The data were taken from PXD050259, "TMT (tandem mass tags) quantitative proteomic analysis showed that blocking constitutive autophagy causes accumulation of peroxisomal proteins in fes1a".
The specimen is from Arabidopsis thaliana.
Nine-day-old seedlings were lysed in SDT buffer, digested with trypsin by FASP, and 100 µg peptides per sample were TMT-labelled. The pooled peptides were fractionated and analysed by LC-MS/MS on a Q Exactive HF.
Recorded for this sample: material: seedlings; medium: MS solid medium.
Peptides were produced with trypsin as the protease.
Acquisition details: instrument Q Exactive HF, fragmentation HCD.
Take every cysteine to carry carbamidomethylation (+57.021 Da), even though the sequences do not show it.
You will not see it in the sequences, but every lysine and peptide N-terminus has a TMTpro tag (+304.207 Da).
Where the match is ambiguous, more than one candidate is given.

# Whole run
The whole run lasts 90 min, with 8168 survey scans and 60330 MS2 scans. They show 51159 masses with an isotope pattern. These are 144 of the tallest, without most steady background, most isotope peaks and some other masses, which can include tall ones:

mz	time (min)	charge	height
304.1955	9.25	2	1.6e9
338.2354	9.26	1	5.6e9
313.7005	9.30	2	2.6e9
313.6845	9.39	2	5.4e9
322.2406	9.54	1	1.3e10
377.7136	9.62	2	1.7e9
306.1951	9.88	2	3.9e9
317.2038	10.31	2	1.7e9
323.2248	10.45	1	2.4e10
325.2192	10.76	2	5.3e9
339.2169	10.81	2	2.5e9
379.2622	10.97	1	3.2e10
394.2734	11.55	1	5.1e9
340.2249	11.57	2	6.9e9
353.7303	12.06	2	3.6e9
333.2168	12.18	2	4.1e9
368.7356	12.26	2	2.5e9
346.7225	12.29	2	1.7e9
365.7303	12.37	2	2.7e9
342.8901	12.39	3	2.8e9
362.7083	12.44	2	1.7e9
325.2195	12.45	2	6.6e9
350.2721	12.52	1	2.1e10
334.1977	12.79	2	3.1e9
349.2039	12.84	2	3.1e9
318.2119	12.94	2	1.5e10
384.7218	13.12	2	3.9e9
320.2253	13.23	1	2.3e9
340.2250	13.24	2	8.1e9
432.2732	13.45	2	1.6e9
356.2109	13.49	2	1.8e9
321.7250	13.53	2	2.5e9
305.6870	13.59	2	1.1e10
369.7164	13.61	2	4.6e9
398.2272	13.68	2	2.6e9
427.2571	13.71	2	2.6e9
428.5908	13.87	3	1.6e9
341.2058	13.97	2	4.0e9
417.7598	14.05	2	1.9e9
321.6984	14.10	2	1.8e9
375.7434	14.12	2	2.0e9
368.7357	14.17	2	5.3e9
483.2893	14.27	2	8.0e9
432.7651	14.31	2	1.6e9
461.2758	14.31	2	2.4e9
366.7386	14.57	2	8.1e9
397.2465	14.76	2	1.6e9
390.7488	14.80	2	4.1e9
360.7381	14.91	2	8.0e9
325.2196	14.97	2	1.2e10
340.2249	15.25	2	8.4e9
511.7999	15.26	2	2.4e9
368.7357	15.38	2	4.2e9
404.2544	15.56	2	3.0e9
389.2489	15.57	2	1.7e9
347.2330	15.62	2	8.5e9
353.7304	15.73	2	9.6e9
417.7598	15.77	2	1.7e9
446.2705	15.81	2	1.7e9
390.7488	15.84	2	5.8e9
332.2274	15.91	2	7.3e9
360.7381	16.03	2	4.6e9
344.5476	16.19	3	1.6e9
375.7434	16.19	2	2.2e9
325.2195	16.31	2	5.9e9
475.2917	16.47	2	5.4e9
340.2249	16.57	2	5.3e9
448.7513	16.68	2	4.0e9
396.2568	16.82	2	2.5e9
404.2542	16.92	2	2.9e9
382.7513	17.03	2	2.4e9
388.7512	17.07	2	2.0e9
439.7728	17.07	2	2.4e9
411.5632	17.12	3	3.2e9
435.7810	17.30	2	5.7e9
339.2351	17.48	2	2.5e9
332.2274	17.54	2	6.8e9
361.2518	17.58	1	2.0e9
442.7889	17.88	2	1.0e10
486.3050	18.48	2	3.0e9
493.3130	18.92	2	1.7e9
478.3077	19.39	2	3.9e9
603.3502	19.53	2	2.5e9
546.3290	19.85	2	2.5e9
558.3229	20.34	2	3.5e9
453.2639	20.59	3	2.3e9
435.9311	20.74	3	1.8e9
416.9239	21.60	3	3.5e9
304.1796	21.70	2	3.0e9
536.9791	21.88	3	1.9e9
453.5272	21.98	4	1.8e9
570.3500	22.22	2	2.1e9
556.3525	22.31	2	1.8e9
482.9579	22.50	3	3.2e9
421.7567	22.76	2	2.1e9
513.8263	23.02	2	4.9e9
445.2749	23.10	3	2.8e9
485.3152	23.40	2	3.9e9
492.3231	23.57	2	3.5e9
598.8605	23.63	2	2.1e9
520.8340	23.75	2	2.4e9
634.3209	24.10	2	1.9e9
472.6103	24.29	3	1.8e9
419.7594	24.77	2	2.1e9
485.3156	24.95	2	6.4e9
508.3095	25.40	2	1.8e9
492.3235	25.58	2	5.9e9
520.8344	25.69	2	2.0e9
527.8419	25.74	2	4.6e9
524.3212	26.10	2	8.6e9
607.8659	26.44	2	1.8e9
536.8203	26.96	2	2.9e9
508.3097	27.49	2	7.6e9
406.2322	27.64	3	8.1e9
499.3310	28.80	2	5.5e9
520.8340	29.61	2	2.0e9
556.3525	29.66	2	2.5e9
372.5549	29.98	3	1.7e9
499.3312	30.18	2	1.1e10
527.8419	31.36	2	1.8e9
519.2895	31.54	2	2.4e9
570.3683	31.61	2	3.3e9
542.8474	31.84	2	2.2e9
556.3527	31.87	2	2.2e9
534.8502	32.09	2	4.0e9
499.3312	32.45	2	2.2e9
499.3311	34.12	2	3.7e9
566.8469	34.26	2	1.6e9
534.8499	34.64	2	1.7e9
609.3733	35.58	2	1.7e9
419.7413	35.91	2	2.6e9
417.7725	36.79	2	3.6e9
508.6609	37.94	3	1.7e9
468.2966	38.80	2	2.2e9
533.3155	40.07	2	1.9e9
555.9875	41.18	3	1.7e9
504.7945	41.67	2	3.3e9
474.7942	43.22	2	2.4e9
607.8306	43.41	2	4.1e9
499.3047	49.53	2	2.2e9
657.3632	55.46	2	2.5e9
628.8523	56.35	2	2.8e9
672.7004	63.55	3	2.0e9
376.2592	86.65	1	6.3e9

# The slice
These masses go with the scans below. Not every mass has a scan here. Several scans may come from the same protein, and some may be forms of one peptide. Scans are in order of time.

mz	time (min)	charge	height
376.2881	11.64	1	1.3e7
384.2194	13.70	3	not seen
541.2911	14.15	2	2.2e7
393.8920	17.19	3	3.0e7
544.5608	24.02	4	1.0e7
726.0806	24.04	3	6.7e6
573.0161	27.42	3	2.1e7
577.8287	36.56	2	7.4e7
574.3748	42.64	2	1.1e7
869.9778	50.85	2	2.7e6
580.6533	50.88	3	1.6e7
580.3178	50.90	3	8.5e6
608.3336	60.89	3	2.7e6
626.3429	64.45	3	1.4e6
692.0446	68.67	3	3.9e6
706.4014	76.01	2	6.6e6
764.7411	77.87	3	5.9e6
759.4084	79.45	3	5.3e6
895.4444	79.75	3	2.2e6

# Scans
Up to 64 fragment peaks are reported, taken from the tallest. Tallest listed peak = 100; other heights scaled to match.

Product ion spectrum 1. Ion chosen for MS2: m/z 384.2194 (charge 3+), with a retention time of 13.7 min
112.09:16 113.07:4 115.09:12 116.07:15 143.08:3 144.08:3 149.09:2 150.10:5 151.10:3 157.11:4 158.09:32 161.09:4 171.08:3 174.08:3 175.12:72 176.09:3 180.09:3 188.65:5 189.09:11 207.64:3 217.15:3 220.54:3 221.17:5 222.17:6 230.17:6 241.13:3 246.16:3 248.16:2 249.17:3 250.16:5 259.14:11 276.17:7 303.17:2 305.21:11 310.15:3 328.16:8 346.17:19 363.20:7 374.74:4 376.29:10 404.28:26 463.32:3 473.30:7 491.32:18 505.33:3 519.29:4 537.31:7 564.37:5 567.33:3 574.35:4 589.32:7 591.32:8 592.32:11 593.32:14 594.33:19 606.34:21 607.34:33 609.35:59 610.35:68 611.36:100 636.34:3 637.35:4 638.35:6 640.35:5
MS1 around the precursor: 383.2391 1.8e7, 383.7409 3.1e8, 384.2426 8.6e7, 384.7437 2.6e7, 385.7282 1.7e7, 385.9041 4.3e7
Fragment assignments: nothing assigned
Call: no peptide assigned

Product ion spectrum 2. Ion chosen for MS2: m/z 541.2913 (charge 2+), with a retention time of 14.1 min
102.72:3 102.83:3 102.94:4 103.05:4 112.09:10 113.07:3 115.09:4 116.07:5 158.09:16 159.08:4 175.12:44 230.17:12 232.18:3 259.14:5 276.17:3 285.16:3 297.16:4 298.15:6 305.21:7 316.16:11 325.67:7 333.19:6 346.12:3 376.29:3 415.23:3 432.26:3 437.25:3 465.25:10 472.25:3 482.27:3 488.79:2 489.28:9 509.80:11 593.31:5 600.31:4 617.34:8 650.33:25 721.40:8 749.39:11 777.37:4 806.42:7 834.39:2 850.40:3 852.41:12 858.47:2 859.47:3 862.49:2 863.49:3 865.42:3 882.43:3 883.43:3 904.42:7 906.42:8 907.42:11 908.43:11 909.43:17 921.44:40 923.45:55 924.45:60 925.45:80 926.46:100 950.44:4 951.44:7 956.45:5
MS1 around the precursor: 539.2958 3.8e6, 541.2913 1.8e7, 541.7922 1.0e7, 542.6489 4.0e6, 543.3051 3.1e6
Fragment assignments: 175.12 = y1, 276.17 = y2, 333.19 = y3, 432.26 = y4, 489.28 = y5, 617.34 = y6, 465.25 = b1, 593.31 = b2, 650.33 = b3, 749.39 = b4, 806.42 = b5, 158.09 = y1-NH3, 259.14 = y2-NH3, 316.16 = y3-NH3, 415.23 = y4-NH3, 472.25 = y5-NH3, 600.31 = y6-NH3, 437.25 = a1, 721.40 = a4, 285.16 = int(QGV), 112.09 = imm R-NH3, 305.21 = whole tag
Call: CQGVGTR [high]

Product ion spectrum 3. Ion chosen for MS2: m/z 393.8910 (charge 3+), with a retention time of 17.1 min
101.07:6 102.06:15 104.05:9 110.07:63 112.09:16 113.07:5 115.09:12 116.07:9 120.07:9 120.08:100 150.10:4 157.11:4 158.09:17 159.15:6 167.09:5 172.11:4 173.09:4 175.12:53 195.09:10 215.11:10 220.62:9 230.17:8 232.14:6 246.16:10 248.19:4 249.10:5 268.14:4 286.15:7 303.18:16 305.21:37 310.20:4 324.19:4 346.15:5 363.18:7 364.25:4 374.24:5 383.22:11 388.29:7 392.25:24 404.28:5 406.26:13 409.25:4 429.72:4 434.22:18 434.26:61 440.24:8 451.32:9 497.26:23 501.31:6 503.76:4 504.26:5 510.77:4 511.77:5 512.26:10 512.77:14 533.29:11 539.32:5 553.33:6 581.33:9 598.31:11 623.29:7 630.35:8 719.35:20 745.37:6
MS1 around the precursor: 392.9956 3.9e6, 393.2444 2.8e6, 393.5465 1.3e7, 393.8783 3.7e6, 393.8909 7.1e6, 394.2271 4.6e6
Fragment assignments: 175.12 = y1, 232.14 = y2, 363.18 = y3, 434.22 = y4, 533.29 = y5, 719.35 = y7, 324.19 = b3^2, 409.25 = b5^2, 157.11 = y1-H2O, 158.09 = y1-NH3, 215.11 = y2-NH3, 346.15 = y3-NH3, 501.31 = b2-NH3, 630.35 = b3-NH3, 102.06 = imm E, 104.05 = imm M, 112.09 = imm R-NH3, 305.21 = whole tag
Call: RGEVAMGR [high]

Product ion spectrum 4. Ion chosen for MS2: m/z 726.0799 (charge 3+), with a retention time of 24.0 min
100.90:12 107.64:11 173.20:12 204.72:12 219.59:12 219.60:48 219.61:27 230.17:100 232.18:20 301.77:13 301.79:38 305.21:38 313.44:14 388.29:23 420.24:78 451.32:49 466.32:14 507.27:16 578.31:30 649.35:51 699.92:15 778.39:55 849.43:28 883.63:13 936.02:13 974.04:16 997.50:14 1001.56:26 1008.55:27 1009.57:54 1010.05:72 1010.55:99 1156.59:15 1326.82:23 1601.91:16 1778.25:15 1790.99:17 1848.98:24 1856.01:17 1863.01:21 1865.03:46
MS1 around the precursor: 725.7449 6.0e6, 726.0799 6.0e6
Fragment assignments: 451.32 = y1, 883.63 = y2, 1326.82 = y8, 420.24 = b1, 507.27 = b2, 578.31 = b3, 649.35 = b4, 778.39 = b5, 849.43 = b6, 305.21 = whole tag
Call: DSAAEASGGAGNKK via the M+1 peak [high]

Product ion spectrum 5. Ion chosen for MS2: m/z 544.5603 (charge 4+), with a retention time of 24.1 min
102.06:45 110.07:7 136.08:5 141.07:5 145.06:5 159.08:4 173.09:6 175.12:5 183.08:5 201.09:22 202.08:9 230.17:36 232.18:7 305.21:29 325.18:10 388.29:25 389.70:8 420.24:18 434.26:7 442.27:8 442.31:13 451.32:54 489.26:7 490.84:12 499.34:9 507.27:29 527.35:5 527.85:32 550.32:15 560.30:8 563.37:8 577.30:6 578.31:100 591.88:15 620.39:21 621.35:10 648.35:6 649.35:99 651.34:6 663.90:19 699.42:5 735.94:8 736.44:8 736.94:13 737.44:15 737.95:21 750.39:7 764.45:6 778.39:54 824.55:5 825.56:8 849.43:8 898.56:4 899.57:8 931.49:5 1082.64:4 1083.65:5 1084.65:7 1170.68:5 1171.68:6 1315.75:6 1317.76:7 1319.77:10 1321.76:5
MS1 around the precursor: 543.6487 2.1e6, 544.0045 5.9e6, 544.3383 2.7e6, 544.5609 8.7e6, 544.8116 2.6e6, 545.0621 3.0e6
Fragment assignments: 451.32 = y1, 442.31 = y2^2, 499.34 = y3^2, 527.85 = y4^2, 563.37 = y5^2, 591.88 = y6^2, 620.39 = y7^2, 663.90 = y8^2, 699.42 = y9^2, 420.24 = b1, 507.27 = b2, 578.31 = b3, 649.35 = b4, 778.39 = b5, 849.43 = b6, 489.26 = b2-H2O, 560.30 = b3-H2O, 550.32 = a3, 621.35 = a4, 141.07 = int(SA-H2O), 145.06 = int(SG), 159.08 = int(SA), 173.09 = int(AE-CO), 183.08 = int(AE-H2O), 201.09 = int(AE), 202.08 = int(SGG), 102.06 = imm E, 305.21 = whole tag
Call: DSAAEASGGAGNKK [high]

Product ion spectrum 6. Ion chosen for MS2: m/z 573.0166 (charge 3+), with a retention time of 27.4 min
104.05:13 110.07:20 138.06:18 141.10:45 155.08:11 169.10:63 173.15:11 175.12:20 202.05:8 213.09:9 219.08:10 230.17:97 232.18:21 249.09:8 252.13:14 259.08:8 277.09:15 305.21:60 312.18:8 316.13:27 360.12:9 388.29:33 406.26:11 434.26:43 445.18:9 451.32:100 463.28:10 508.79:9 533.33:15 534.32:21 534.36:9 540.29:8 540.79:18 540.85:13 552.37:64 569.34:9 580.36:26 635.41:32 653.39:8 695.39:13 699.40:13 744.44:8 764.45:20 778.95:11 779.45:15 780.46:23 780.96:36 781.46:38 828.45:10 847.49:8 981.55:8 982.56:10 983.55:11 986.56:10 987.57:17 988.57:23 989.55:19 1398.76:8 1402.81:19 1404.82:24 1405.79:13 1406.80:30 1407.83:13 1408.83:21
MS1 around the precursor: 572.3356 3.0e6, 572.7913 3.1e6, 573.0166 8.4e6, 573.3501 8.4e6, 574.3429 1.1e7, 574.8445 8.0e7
Fragment assignments: 451.32 = y1, 580.36 = y2, 695.39 = y3, 434.26 = b1, 533.33 = b2, 569.34 = b5^2, 406.26 = a1, 305.21 = whole tag
Call: EVGKDEK [high]

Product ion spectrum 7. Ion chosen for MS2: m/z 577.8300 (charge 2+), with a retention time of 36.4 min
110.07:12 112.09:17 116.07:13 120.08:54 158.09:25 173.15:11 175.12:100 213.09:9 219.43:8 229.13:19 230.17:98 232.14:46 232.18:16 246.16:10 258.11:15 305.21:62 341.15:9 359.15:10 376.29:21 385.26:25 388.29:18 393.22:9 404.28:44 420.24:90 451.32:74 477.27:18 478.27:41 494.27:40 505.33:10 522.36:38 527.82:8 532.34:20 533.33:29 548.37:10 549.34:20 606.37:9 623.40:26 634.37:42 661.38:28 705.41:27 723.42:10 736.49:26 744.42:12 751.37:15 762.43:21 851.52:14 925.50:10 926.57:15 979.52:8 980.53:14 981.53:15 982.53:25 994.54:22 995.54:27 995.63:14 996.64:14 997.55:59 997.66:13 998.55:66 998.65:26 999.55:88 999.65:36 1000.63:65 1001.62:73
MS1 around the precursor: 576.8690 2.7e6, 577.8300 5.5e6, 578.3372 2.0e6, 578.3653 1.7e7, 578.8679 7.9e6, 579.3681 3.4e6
Fragment assignments: 175.12 = y1, 246.16 = y2, 393.22 = y3, 494.27 = y4, 751.37 = y6, 404.28 = b1, 532.34 = b2, 661.38 = b3, 762.43 = b4, 158.09 = y1-NH3, 229.13 = y2-NH3, 744.42 = b4-H2O, 376.29 = a1, 341.15 = int(QET-H2O), 359.15 = int(QET), 112.09 = imm R-NH3, 120.08 = imm F, 305.21 = whole tag
Call: VQETFAR [high]

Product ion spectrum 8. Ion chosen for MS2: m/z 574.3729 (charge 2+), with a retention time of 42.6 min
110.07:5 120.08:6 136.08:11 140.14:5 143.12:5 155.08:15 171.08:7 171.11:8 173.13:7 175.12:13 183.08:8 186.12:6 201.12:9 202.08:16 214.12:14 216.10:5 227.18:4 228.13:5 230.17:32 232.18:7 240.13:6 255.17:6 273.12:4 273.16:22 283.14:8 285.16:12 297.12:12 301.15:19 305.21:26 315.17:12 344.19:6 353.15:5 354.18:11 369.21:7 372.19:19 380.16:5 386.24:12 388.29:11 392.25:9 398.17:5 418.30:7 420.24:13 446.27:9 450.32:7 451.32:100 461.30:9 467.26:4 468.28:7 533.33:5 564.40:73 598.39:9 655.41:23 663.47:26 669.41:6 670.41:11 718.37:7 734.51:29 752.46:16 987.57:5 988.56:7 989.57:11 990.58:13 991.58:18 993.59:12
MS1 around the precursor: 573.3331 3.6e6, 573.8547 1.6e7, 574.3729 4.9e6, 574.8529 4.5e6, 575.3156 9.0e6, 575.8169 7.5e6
Fragment assignments: nothing assigned
Call: none found

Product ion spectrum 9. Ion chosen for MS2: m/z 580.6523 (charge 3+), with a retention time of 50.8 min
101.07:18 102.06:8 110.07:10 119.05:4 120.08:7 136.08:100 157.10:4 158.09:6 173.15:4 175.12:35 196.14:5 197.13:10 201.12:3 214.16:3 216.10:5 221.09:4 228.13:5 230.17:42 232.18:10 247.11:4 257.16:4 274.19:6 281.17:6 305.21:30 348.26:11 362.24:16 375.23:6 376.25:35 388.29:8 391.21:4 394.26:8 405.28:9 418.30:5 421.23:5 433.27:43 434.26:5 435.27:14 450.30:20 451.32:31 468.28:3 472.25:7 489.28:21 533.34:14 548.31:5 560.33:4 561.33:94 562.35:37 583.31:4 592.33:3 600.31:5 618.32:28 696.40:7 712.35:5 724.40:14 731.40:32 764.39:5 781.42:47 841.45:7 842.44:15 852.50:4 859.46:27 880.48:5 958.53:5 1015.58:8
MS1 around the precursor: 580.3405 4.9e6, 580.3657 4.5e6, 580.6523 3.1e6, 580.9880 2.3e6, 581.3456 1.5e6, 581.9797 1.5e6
Fragment assignments: 175.12 = y1, 274.19 = y2, 375.23 = y3, 489.28 = y4, 618.32 = y5, 731.40 = y6, 859.46 = y7, 958.53 = y8, 362.24 = b1, 433.27 = b2, 561.33 = b3, 724.40 = b4, 781.42 = b5, 880.48 = b6, 158.09 = y1-NH3, 257.16 = y2-NH3, 472.25 = y4-NH3, 600.31 = y5-H2O, 841.45 = y7-H2O, 842.44 = y7-NH3, 421.23 = y7-H2O^2, 764.39 = b5-NH3, 405.28 = a2, 533.34 = a3, 696.40 = a4, 157.10 = int(GV), 201.12 = int(TV), 216.10 = int(NT), 221.09 = int(YG), 228.13 = int(VQ), 101.07 = imm Q, 102.06 = imm E, 136.08 = imm Y, 305.21 = whole tag
Call: GAQYGVQLENTVR via the M+1 peak [high]

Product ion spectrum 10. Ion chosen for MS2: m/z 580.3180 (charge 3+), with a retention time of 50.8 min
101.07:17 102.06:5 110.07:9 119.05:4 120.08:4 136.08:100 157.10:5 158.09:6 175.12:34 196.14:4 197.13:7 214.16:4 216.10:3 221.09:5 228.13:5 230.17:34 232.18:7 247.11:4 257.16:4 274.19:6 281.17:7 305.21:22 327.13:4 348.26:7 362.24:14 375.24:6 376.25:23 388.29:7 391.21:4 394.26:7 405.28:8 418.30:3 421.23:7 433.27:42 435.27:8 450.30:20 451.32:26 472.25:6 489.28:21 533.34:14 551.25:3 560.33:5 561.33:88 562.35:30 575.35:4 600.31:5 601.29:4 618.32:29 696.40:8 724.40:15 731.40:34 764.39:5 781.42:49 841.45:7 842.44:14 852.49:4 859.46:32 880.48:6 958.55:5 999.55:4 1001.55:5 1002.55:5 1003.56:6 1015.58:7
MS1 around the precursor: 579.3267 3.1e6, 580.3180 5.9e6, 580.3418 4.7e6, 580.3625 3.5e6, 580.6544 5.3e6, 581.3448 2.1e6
Fragment assignments: 175.12 = y1, 274.19 = y2, 375.24 = y3, 489.28 = y4, 618.32 = y5, 731.40 = y6, 859.46 = y7, 362.24 = b1, 433.27 = b2, 561.33 = b3, 724.40 = b4, 781.42 = b5, 880.48 = b6, 158.09 = y1-NH3, 257.16 = y2-NH3, 472.25 = y4-NH3, 600.31 = y5-H2O, 601.29 = y5-NH3, 841.45 = y7-H2O, 842.44 = y7-NH3, 421.23 = y7-H2O^2, 764.39 = b5-NH3, 405.28 = a2, 533.34 = a3, 696.40 = a4, 852.49 = a6, 157.10 = int(GV), 216.10 = int(NT), 221.09 = int(YG), 228.13 = int(VQ), 101.07 = imm Q, 102.06 = imm E, 136.08 = imm Y, 305.21 = whole tag
Call: GAQYGVQLENTVR [high]

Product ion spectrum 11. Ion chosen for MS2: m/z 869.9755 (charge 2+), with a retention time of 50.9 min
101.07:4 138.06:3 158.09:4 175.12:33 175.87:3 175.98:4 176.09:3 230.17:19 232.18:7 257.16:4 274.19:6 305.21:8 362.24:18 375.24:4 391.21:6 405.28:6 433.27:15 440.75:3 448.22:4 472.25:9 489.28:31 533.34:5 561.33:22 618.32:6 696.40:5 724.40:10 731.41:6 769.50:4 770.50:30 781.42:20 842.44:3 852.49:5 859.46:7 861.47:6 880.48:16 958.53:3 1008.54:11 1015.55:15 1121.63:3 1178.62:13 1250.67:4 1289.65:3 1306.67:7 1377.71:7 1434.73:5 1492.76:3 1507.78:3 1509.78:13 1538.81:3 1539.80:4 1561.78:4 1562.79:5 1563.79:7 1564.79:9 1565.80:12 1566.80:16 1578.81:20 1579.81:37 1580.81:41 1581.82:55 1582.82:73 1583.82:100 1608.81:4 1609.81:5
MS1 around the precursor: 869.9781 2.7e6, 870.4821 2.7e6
Same neutral mass as scan 10, at another charge and at about the same time. Recurring here: that scan's b6, y1, y2, y3, y4, y5, y6 and y7.
Fragment assignments: 175.12 = y1, 274.19 = y2, 375.24 = y3, 489.28 = y4, 618.32 = y5, 731.41 = y6, 859.46 = y7, 958.53 = y8, 1015.55 = y9, 1178.62 = y10, 1306.67 = y11, 1377.71 = y12, 362.24 = b1, 433.27 = b2, 561.33 = b3, 724.40 = b4, 781.42 = b5, 880.48 = b6, 1008.54 = b7, 1121.63 = b8, 1250.67 = b9, 158.09 = y1-NH3, 257.16 = y2-NH3, 472.25 = y4-NH3, 842.44 = y7-NH3, 1289.65 = y11-NH3, 405.28 = a2, 533.34 = a3, 696.40 = a4, 852.49 = a6, 861.47 = precursor-NH3^2, 448.22 = int(QYGV), 101.07 = imm Q, 305.21 = whole tag
Call: GAQYGVQLENTVR [high]

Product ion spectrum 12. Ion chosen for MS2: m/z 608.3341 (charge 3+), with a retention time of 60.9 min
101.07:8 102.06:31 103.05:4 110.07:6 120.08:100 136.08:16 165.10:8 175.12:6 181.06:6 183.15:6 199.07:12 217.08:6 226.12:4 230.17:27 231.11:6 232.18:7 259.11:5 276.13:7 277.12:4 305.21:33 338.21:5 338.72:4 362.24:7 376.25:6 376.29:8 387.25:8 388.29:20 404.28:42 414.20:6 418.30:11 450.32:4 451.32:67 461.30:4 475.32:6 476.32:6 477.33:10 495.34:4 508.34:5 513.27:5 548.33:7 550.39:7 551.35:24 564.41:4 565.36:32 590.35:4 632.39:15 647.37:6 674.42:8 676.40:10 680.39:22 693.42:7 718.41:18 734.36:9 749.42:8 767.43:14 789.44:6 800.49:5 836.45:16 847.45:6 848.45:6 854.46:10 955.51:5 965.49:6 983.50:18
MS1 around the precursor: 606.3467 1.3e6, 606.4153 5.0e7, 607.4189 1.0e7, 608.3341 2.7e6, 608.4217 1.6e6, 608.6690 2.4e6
Fragment assignments: 451.32 = y1, 565.36 = y2, 693.42 = y3, 404.28 = b1, 551.35 = b2, 680.39 = b3, 767.43 = b4, 854.46 = b5, 983.50 = b6, 548.33 = y2-NH3, 676.40 = y3-NH3, 749.42 = b4-H2O, 836.45 = b5-H2O, 965.49 = b6-H2O, 376.29 = a1, 955.51 = a6, 199.07 = int(ES-H2O), 217.08 = int(ES), 259.11 = int(FE-H2O), 276.13 = int(FQ), 277.12 = int(FE), 101.07 = imm Q, 102.06 = imm E, 120.08 = imm F, 305.21 = whole tag
Call: VFESSEFQNK [high]

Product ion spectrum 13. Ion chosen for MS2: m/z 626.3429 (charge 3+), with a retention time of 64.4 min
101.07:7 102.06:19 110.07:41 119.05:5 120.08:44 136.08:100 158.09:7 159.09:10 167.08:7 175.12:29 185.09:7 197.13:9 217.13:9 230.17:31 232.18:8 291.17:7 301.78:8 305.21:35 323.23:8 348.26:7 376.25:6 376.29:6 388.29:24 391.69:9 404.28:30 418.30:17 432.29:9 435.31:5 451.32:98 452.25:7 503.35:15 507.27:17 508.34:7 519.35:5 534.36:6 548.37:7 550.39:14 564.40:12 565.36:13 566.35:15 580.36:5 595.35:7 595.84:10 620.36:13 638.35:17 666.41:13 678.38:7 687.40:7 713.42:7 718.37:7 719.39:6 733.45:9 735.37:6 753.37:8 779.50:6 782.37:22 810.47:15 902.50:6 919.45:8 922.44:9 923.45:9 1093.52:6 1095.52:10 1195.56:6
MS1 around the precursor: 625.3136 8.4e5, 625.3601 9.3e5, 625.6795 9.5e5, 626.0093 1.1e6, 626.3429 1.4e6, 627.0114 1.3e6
Fragment assignments: 451.32 = y1, 566.35 = y2, 713.42 = y3, 810.47 = y4, 452.25 = b1, 782.37 = b4, 718.37 = b4-CH4SO, 102.06 = imm E, 120.08 = imm F, 305.21 = whole tag
Call: M(+15.99)SNELAVPFDK via the M+2 peak [high]

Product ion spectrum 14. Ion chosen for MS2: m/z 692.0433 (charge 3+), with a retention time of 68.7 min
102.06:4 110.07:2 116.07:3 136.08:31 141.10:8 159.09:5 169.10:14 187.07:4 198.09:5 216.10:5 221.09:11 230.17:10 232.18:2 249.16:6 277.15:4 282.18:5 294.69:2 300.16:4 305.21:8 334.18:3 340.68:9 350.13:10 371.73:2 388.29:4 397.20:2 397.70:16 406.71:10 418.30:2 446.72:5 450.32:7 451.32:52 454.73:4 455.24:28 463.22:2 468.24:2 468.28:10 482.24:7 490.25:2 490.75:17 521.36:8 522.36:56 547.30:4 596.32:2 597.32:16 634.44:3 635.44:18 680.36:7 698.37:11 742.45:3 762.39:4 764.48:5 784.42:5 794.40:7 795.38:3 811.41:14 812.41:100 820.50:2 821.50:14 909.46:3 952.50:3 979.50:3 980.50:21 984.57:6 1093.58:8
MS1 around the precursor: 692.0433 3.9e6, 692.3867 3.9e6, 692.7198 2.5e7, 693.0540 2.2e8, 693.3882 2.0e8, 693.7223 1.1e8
Fragment assignments: 451.32 = y1, 294.69 = y2^2, 742.45 = y4, 371.73 = y4^2, 418.30 = b1, 762.39 = b5, 812.41 = b13^2, 102.06 = imm E, 110.07 = imm H, 159.09 = imm W, 305.21 = whole tag
Call: IGN(+0.98)GDWAAELPGHK [very low]

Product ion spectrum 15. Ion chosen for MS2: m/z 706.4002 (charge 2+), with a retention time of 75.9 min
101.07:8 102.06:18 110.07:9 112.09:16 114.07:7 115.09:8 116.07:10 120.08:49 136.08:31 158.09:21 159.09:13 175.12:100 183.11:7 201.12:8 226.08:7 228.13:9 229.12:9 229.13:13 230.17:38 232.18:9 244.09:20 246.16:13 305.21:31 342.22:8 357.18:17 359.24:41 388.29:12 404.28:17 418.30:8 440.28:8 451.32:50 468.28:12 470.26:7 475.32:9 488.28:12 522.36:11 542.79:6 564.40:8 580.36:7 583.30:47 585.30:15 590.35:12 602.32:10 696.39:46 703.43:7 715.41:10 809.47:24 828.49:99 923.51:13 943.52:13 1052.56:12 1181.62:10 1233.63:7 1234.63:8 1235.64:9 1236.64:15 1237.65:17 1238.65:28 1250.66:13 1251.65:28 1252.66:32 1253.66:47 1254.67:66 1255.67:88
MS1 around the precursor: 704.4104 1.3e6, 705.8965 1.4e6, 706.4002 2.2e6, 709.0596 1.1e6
Fragment assignments: 175.12 = y1, 246.16 = y2, 359.24 = y3, 488.28 = y4, 602.32 = y5, 715.41 = y6, 828.49 = y7, 943.52 = y8, 468.28 = b1, 583.30 = b2, 696.39 = b3, 809.47 = b4, 923.51 = b5, 1052.56 = b6, 158.09 = y1-NH3, 229.13 = y2-NH3, 342.22 = y3-NH3, 585.30 = y5-NH3, 440.28 = a1, 201.12 = int(DL-CO), 226.08 = int(NE-H2O), 228.13 = int(LN), 229.12 = int(DL), 244.09 = int(NE), 357.18 = int(LNE), 470.26 = int(LLNE), 102.06 = imm E, 112.09 = imm R-NH3, 136.08 = imm Y, 305.21 = whole tag
Call: YDLLNELAR via the M+1 peak [high]

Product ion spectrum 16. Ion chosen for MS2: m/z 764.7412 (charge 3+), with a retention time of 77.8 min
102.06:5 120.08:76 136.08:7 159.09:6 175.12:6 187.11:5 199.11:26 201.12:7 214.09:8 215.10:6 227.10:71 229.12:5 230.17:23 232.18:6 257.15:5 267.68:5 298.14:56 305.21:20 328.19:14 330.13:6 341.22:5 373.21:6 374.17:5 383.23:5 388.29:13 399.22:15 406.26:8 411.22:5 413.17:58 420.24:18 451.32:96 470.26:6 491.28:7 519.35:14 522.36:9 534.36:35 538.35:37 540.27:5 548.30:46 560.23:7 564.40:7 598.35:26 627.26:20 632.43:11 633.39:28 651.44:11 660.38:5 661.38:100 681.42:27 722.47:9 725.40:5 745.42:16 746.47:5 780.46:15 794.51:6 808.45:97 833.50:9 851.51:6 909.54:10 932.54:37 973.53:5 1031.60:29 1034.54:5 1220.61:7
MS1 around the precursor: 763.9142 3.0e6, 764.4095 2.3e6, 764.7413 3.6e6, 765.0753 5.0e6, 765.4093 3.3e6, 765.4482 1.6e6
Fragment assignments: 451.32 = y1, 598.35 = y2, 745.42 = y3, 373.21 = y3^2, 973.53 = y5, 420.24 = b1, 491.28 = b2, 548.30 = b3, 661.38 = b4, 808.45 = b5, 1034.54 = b7, 1220.61 = b9, 534.36 = y2-CH4SO, 681.42 = y3-CH4SO, 341.22 = y3-CH4SO^2, 794.51 = y4-CH4SO, 909.54 = y5-CH4SO, 633.39 = a4, 780.46 = a5, 187.11 = int(DV-CO), 199.11 = int(PE-CO), 201.12 = int(DL-CO), 215.10 = int(DV), 227.10 = int(PE), 229.12 = int(DL), 298.14 = int(PEA), 328.19 = int(VDL), 330.13 = int(DVD), 374.17 = int(FPE), 413.17 = int(PEAD), 627.26 = int(PEADVD), 102.06 = imm E, 120.08 = imm F, 305.21 = whole tag
Call: DAGIFPEADVDLFM(+15.99)K [high]

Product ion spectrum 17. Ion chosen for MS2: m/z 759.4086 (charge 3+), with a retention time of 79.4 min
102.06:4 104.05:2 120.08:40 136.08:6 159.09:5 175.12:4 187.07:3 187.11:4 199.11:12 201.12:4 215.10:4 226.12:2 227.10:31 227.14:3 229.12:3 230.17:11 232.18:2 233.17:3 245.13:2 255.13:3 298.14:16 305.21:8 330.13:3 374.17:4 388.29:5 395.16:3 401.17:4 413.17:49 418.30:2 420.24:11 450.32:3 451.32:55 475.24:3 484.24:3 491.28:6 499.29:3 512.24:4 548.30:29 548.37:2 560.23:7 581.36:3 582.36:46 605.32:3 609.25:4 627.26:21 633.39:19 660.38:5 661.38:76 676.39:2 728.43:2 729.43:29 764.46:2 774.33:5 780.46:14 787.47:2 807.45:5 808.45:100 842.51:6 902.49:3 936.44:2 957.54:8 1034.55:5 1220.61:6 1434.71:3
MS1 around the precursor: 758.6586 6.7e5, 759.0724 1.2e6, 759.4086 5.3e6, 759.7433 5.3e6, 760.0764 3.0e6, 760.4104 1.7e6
Compared with scan 16, the neutral mass is about 16.00 Da lighter. The peaks in common include scan 16's b1, b2, b3, b4, b5, b7, b9 and y1. Shifted by that mass: that scan's y2 to 582.36, y3 to 729.43, y5 to 957.54.
Fragment assignments: 451.32 = y1, 582.36 = y2, 729.43 = y3, 842.51 = y4, 957.54 = y5, 420.24 = b1, 491.28 = b2, 548.30 = b3, 661.38 = b4, 808.45 = b5, 1034.55 = b7, 1220.61 = b9, 1434.71 = b11, 633.39 = a4, 780.46 = a5, 187.07 = int(AD), 187.11 = int(DV-CO), 199.11 = int(PE-CO), 201.12 = int(DL-CO), 215.10 = int(DV), 227.10 = int(PE), 229.12 = int(DL), 245.13 = int(FP), 298.14 = int(PEA), 330.13 = int(DVD), 374.17 = int(FPE), 401.17 = int(ADVD), 413.17 = int(PEAD), 512.24 = int(PEADV), 627.26 = int(PEADVD), 102.06 = imm E, 104.05 = imm M, 120.08 = imm F, 305.21 = whole tag
Call: DAGIFPEADVDLFMK [high]

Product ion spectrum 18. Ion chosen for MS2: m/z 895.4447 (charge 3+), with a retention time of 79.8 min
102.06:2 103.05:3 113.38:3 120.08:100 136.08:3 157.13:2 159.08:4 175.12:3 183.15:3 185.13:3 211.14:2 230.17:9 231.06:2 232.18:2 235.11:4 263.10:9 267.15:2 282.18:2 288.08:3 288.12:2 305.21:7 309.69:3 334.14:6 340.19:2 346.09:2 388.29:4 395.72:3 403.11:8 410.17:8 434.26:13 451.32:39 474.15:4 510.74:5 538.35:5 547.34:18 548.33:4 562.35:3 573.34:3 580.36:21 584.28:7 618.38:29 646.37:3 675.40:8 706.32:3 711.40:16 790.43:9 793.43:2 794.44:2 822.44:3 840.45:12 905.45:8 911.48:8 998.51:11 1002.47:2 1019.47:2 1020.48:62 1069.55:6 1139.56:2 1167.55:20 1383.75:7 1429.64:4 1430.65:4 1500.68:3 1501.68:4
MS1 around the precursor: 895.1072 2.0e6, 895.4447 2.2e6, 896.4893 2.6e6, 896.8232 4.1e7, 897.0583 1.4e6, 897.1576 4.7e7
Fragment assignments: 451.32 = y1, 580.36 = y2, 711.40 = y3, 840.45 = y4, 911.48 = y5, 998.51 = y6, 1069.55 = y7, 434.26 = b1, 547.34 = b2, 618.38 = b3, 675.40 = b4, 790.43 = b5, 905.45 = b6, 1020.48 = b7, 1167.55 = b8, 1429.64 = b10, 1500.68 = b11, 562.35 = y2-H2O, 822.44 = y4-H2O, 1002.47 = b7-H2O, 1139.56 = a8, 157.13 = int(LA-CO), 159.08 = int(AS), 185.13 = int(LA), 231.06 = int(DD), 235.11 = int(DF-CO), 263.10 = int(DF), 288.08 = int(GDD), 288.12 = int(SAE), 334.14 = int(FDA), 346.09 = int(DDD), 403.11 = int(GDDD), 410.17 = int(DFF), 102.06 = imm E, 120.08 = imm F, 305.21 = whole tag, 1430.65 = b10 M+1, 1501.68 = b11 M+1
Call: ELAGDDDFFDALASAEMEK via the M+2 peak [high]

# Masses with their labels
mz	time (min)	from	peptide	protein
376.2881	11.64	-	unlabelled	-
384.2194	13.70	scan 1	unlabelled	-
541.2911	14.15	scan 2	CQGVGTR	ABCG36 (or a close relative)
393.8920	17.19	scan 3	RGEVAMGR	ABCG36
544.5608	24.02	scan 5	DSAAEASGGAGNKK	ABCG36
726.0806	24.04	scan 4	DSAAEASGGAGNKK via the M+1 peak	ABCG36
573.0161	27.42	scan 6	EVGKDEK	ABCG36
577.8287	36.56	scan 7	VQETFAR	ABCG36 (or a close relative)
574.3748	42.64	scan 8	unlabelled	-
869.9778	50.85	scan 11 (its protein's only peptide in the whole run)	GAQYGVQLENTVR	CHI3 (rests on one peptide)
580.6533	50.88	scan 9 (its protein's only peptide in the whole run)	GAQYGVQLENTVR via the M+1 peak	CHI3 (rests on one peptide)
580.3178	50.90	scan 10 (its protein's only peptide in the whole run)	GAQYGVQLENTVR	CHI3 (rests on one peptide)
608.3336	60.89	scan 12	VFESSEFQNK	Leucine-rich repeat and WD repeat-containing protein 1 (A0A7G2E253)
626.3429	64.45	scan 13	M(+15.99)SNELAVPFDK via the M+2 peak	ABCG36
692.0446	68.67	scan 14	IGN(+0.98)GDWAAELPGHK (only a guess)	Leucine-rich repeat and WD repeat-containing protein 1 (A0A7G2E253), if the peptide is right
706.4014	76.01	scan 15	YDLLNELAR via the M+1 peak	ABCG36 (or a close relative)
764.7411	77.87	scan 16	DAGIFPEADVDLFM(+15.99)K	ABCG36 (or a close relative)
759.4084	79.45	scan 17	DAGIFPEADVDLFMK	ABCG36 (or a close relative)
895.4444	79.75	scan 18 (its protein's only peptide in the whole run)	ELAGDDDFFDALASAEMEK via the M+2 peak	CHI3 (rests on one peptide)

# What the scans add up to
- Scans 2, 3, 4, 5, 6, 7, 13, 15, 16 and 17: 8 peptides of ABC transporter G family member 36 (ABCG36, Q9XIE2). These scans cover residues 272-287, 291-305, 493-503, 832-839, 843-856, 946-952 and 984-990 of its 1469 residues. 4 of the peptides could also come from a close relative.
- Scans 9, 10, 11 and 18: 2 peptides of Probable chalcone--flavanone isomerase 3 (CHI3, Q8VZW3). These scans cover residues 68-86 and 98-110 of its 209 residues.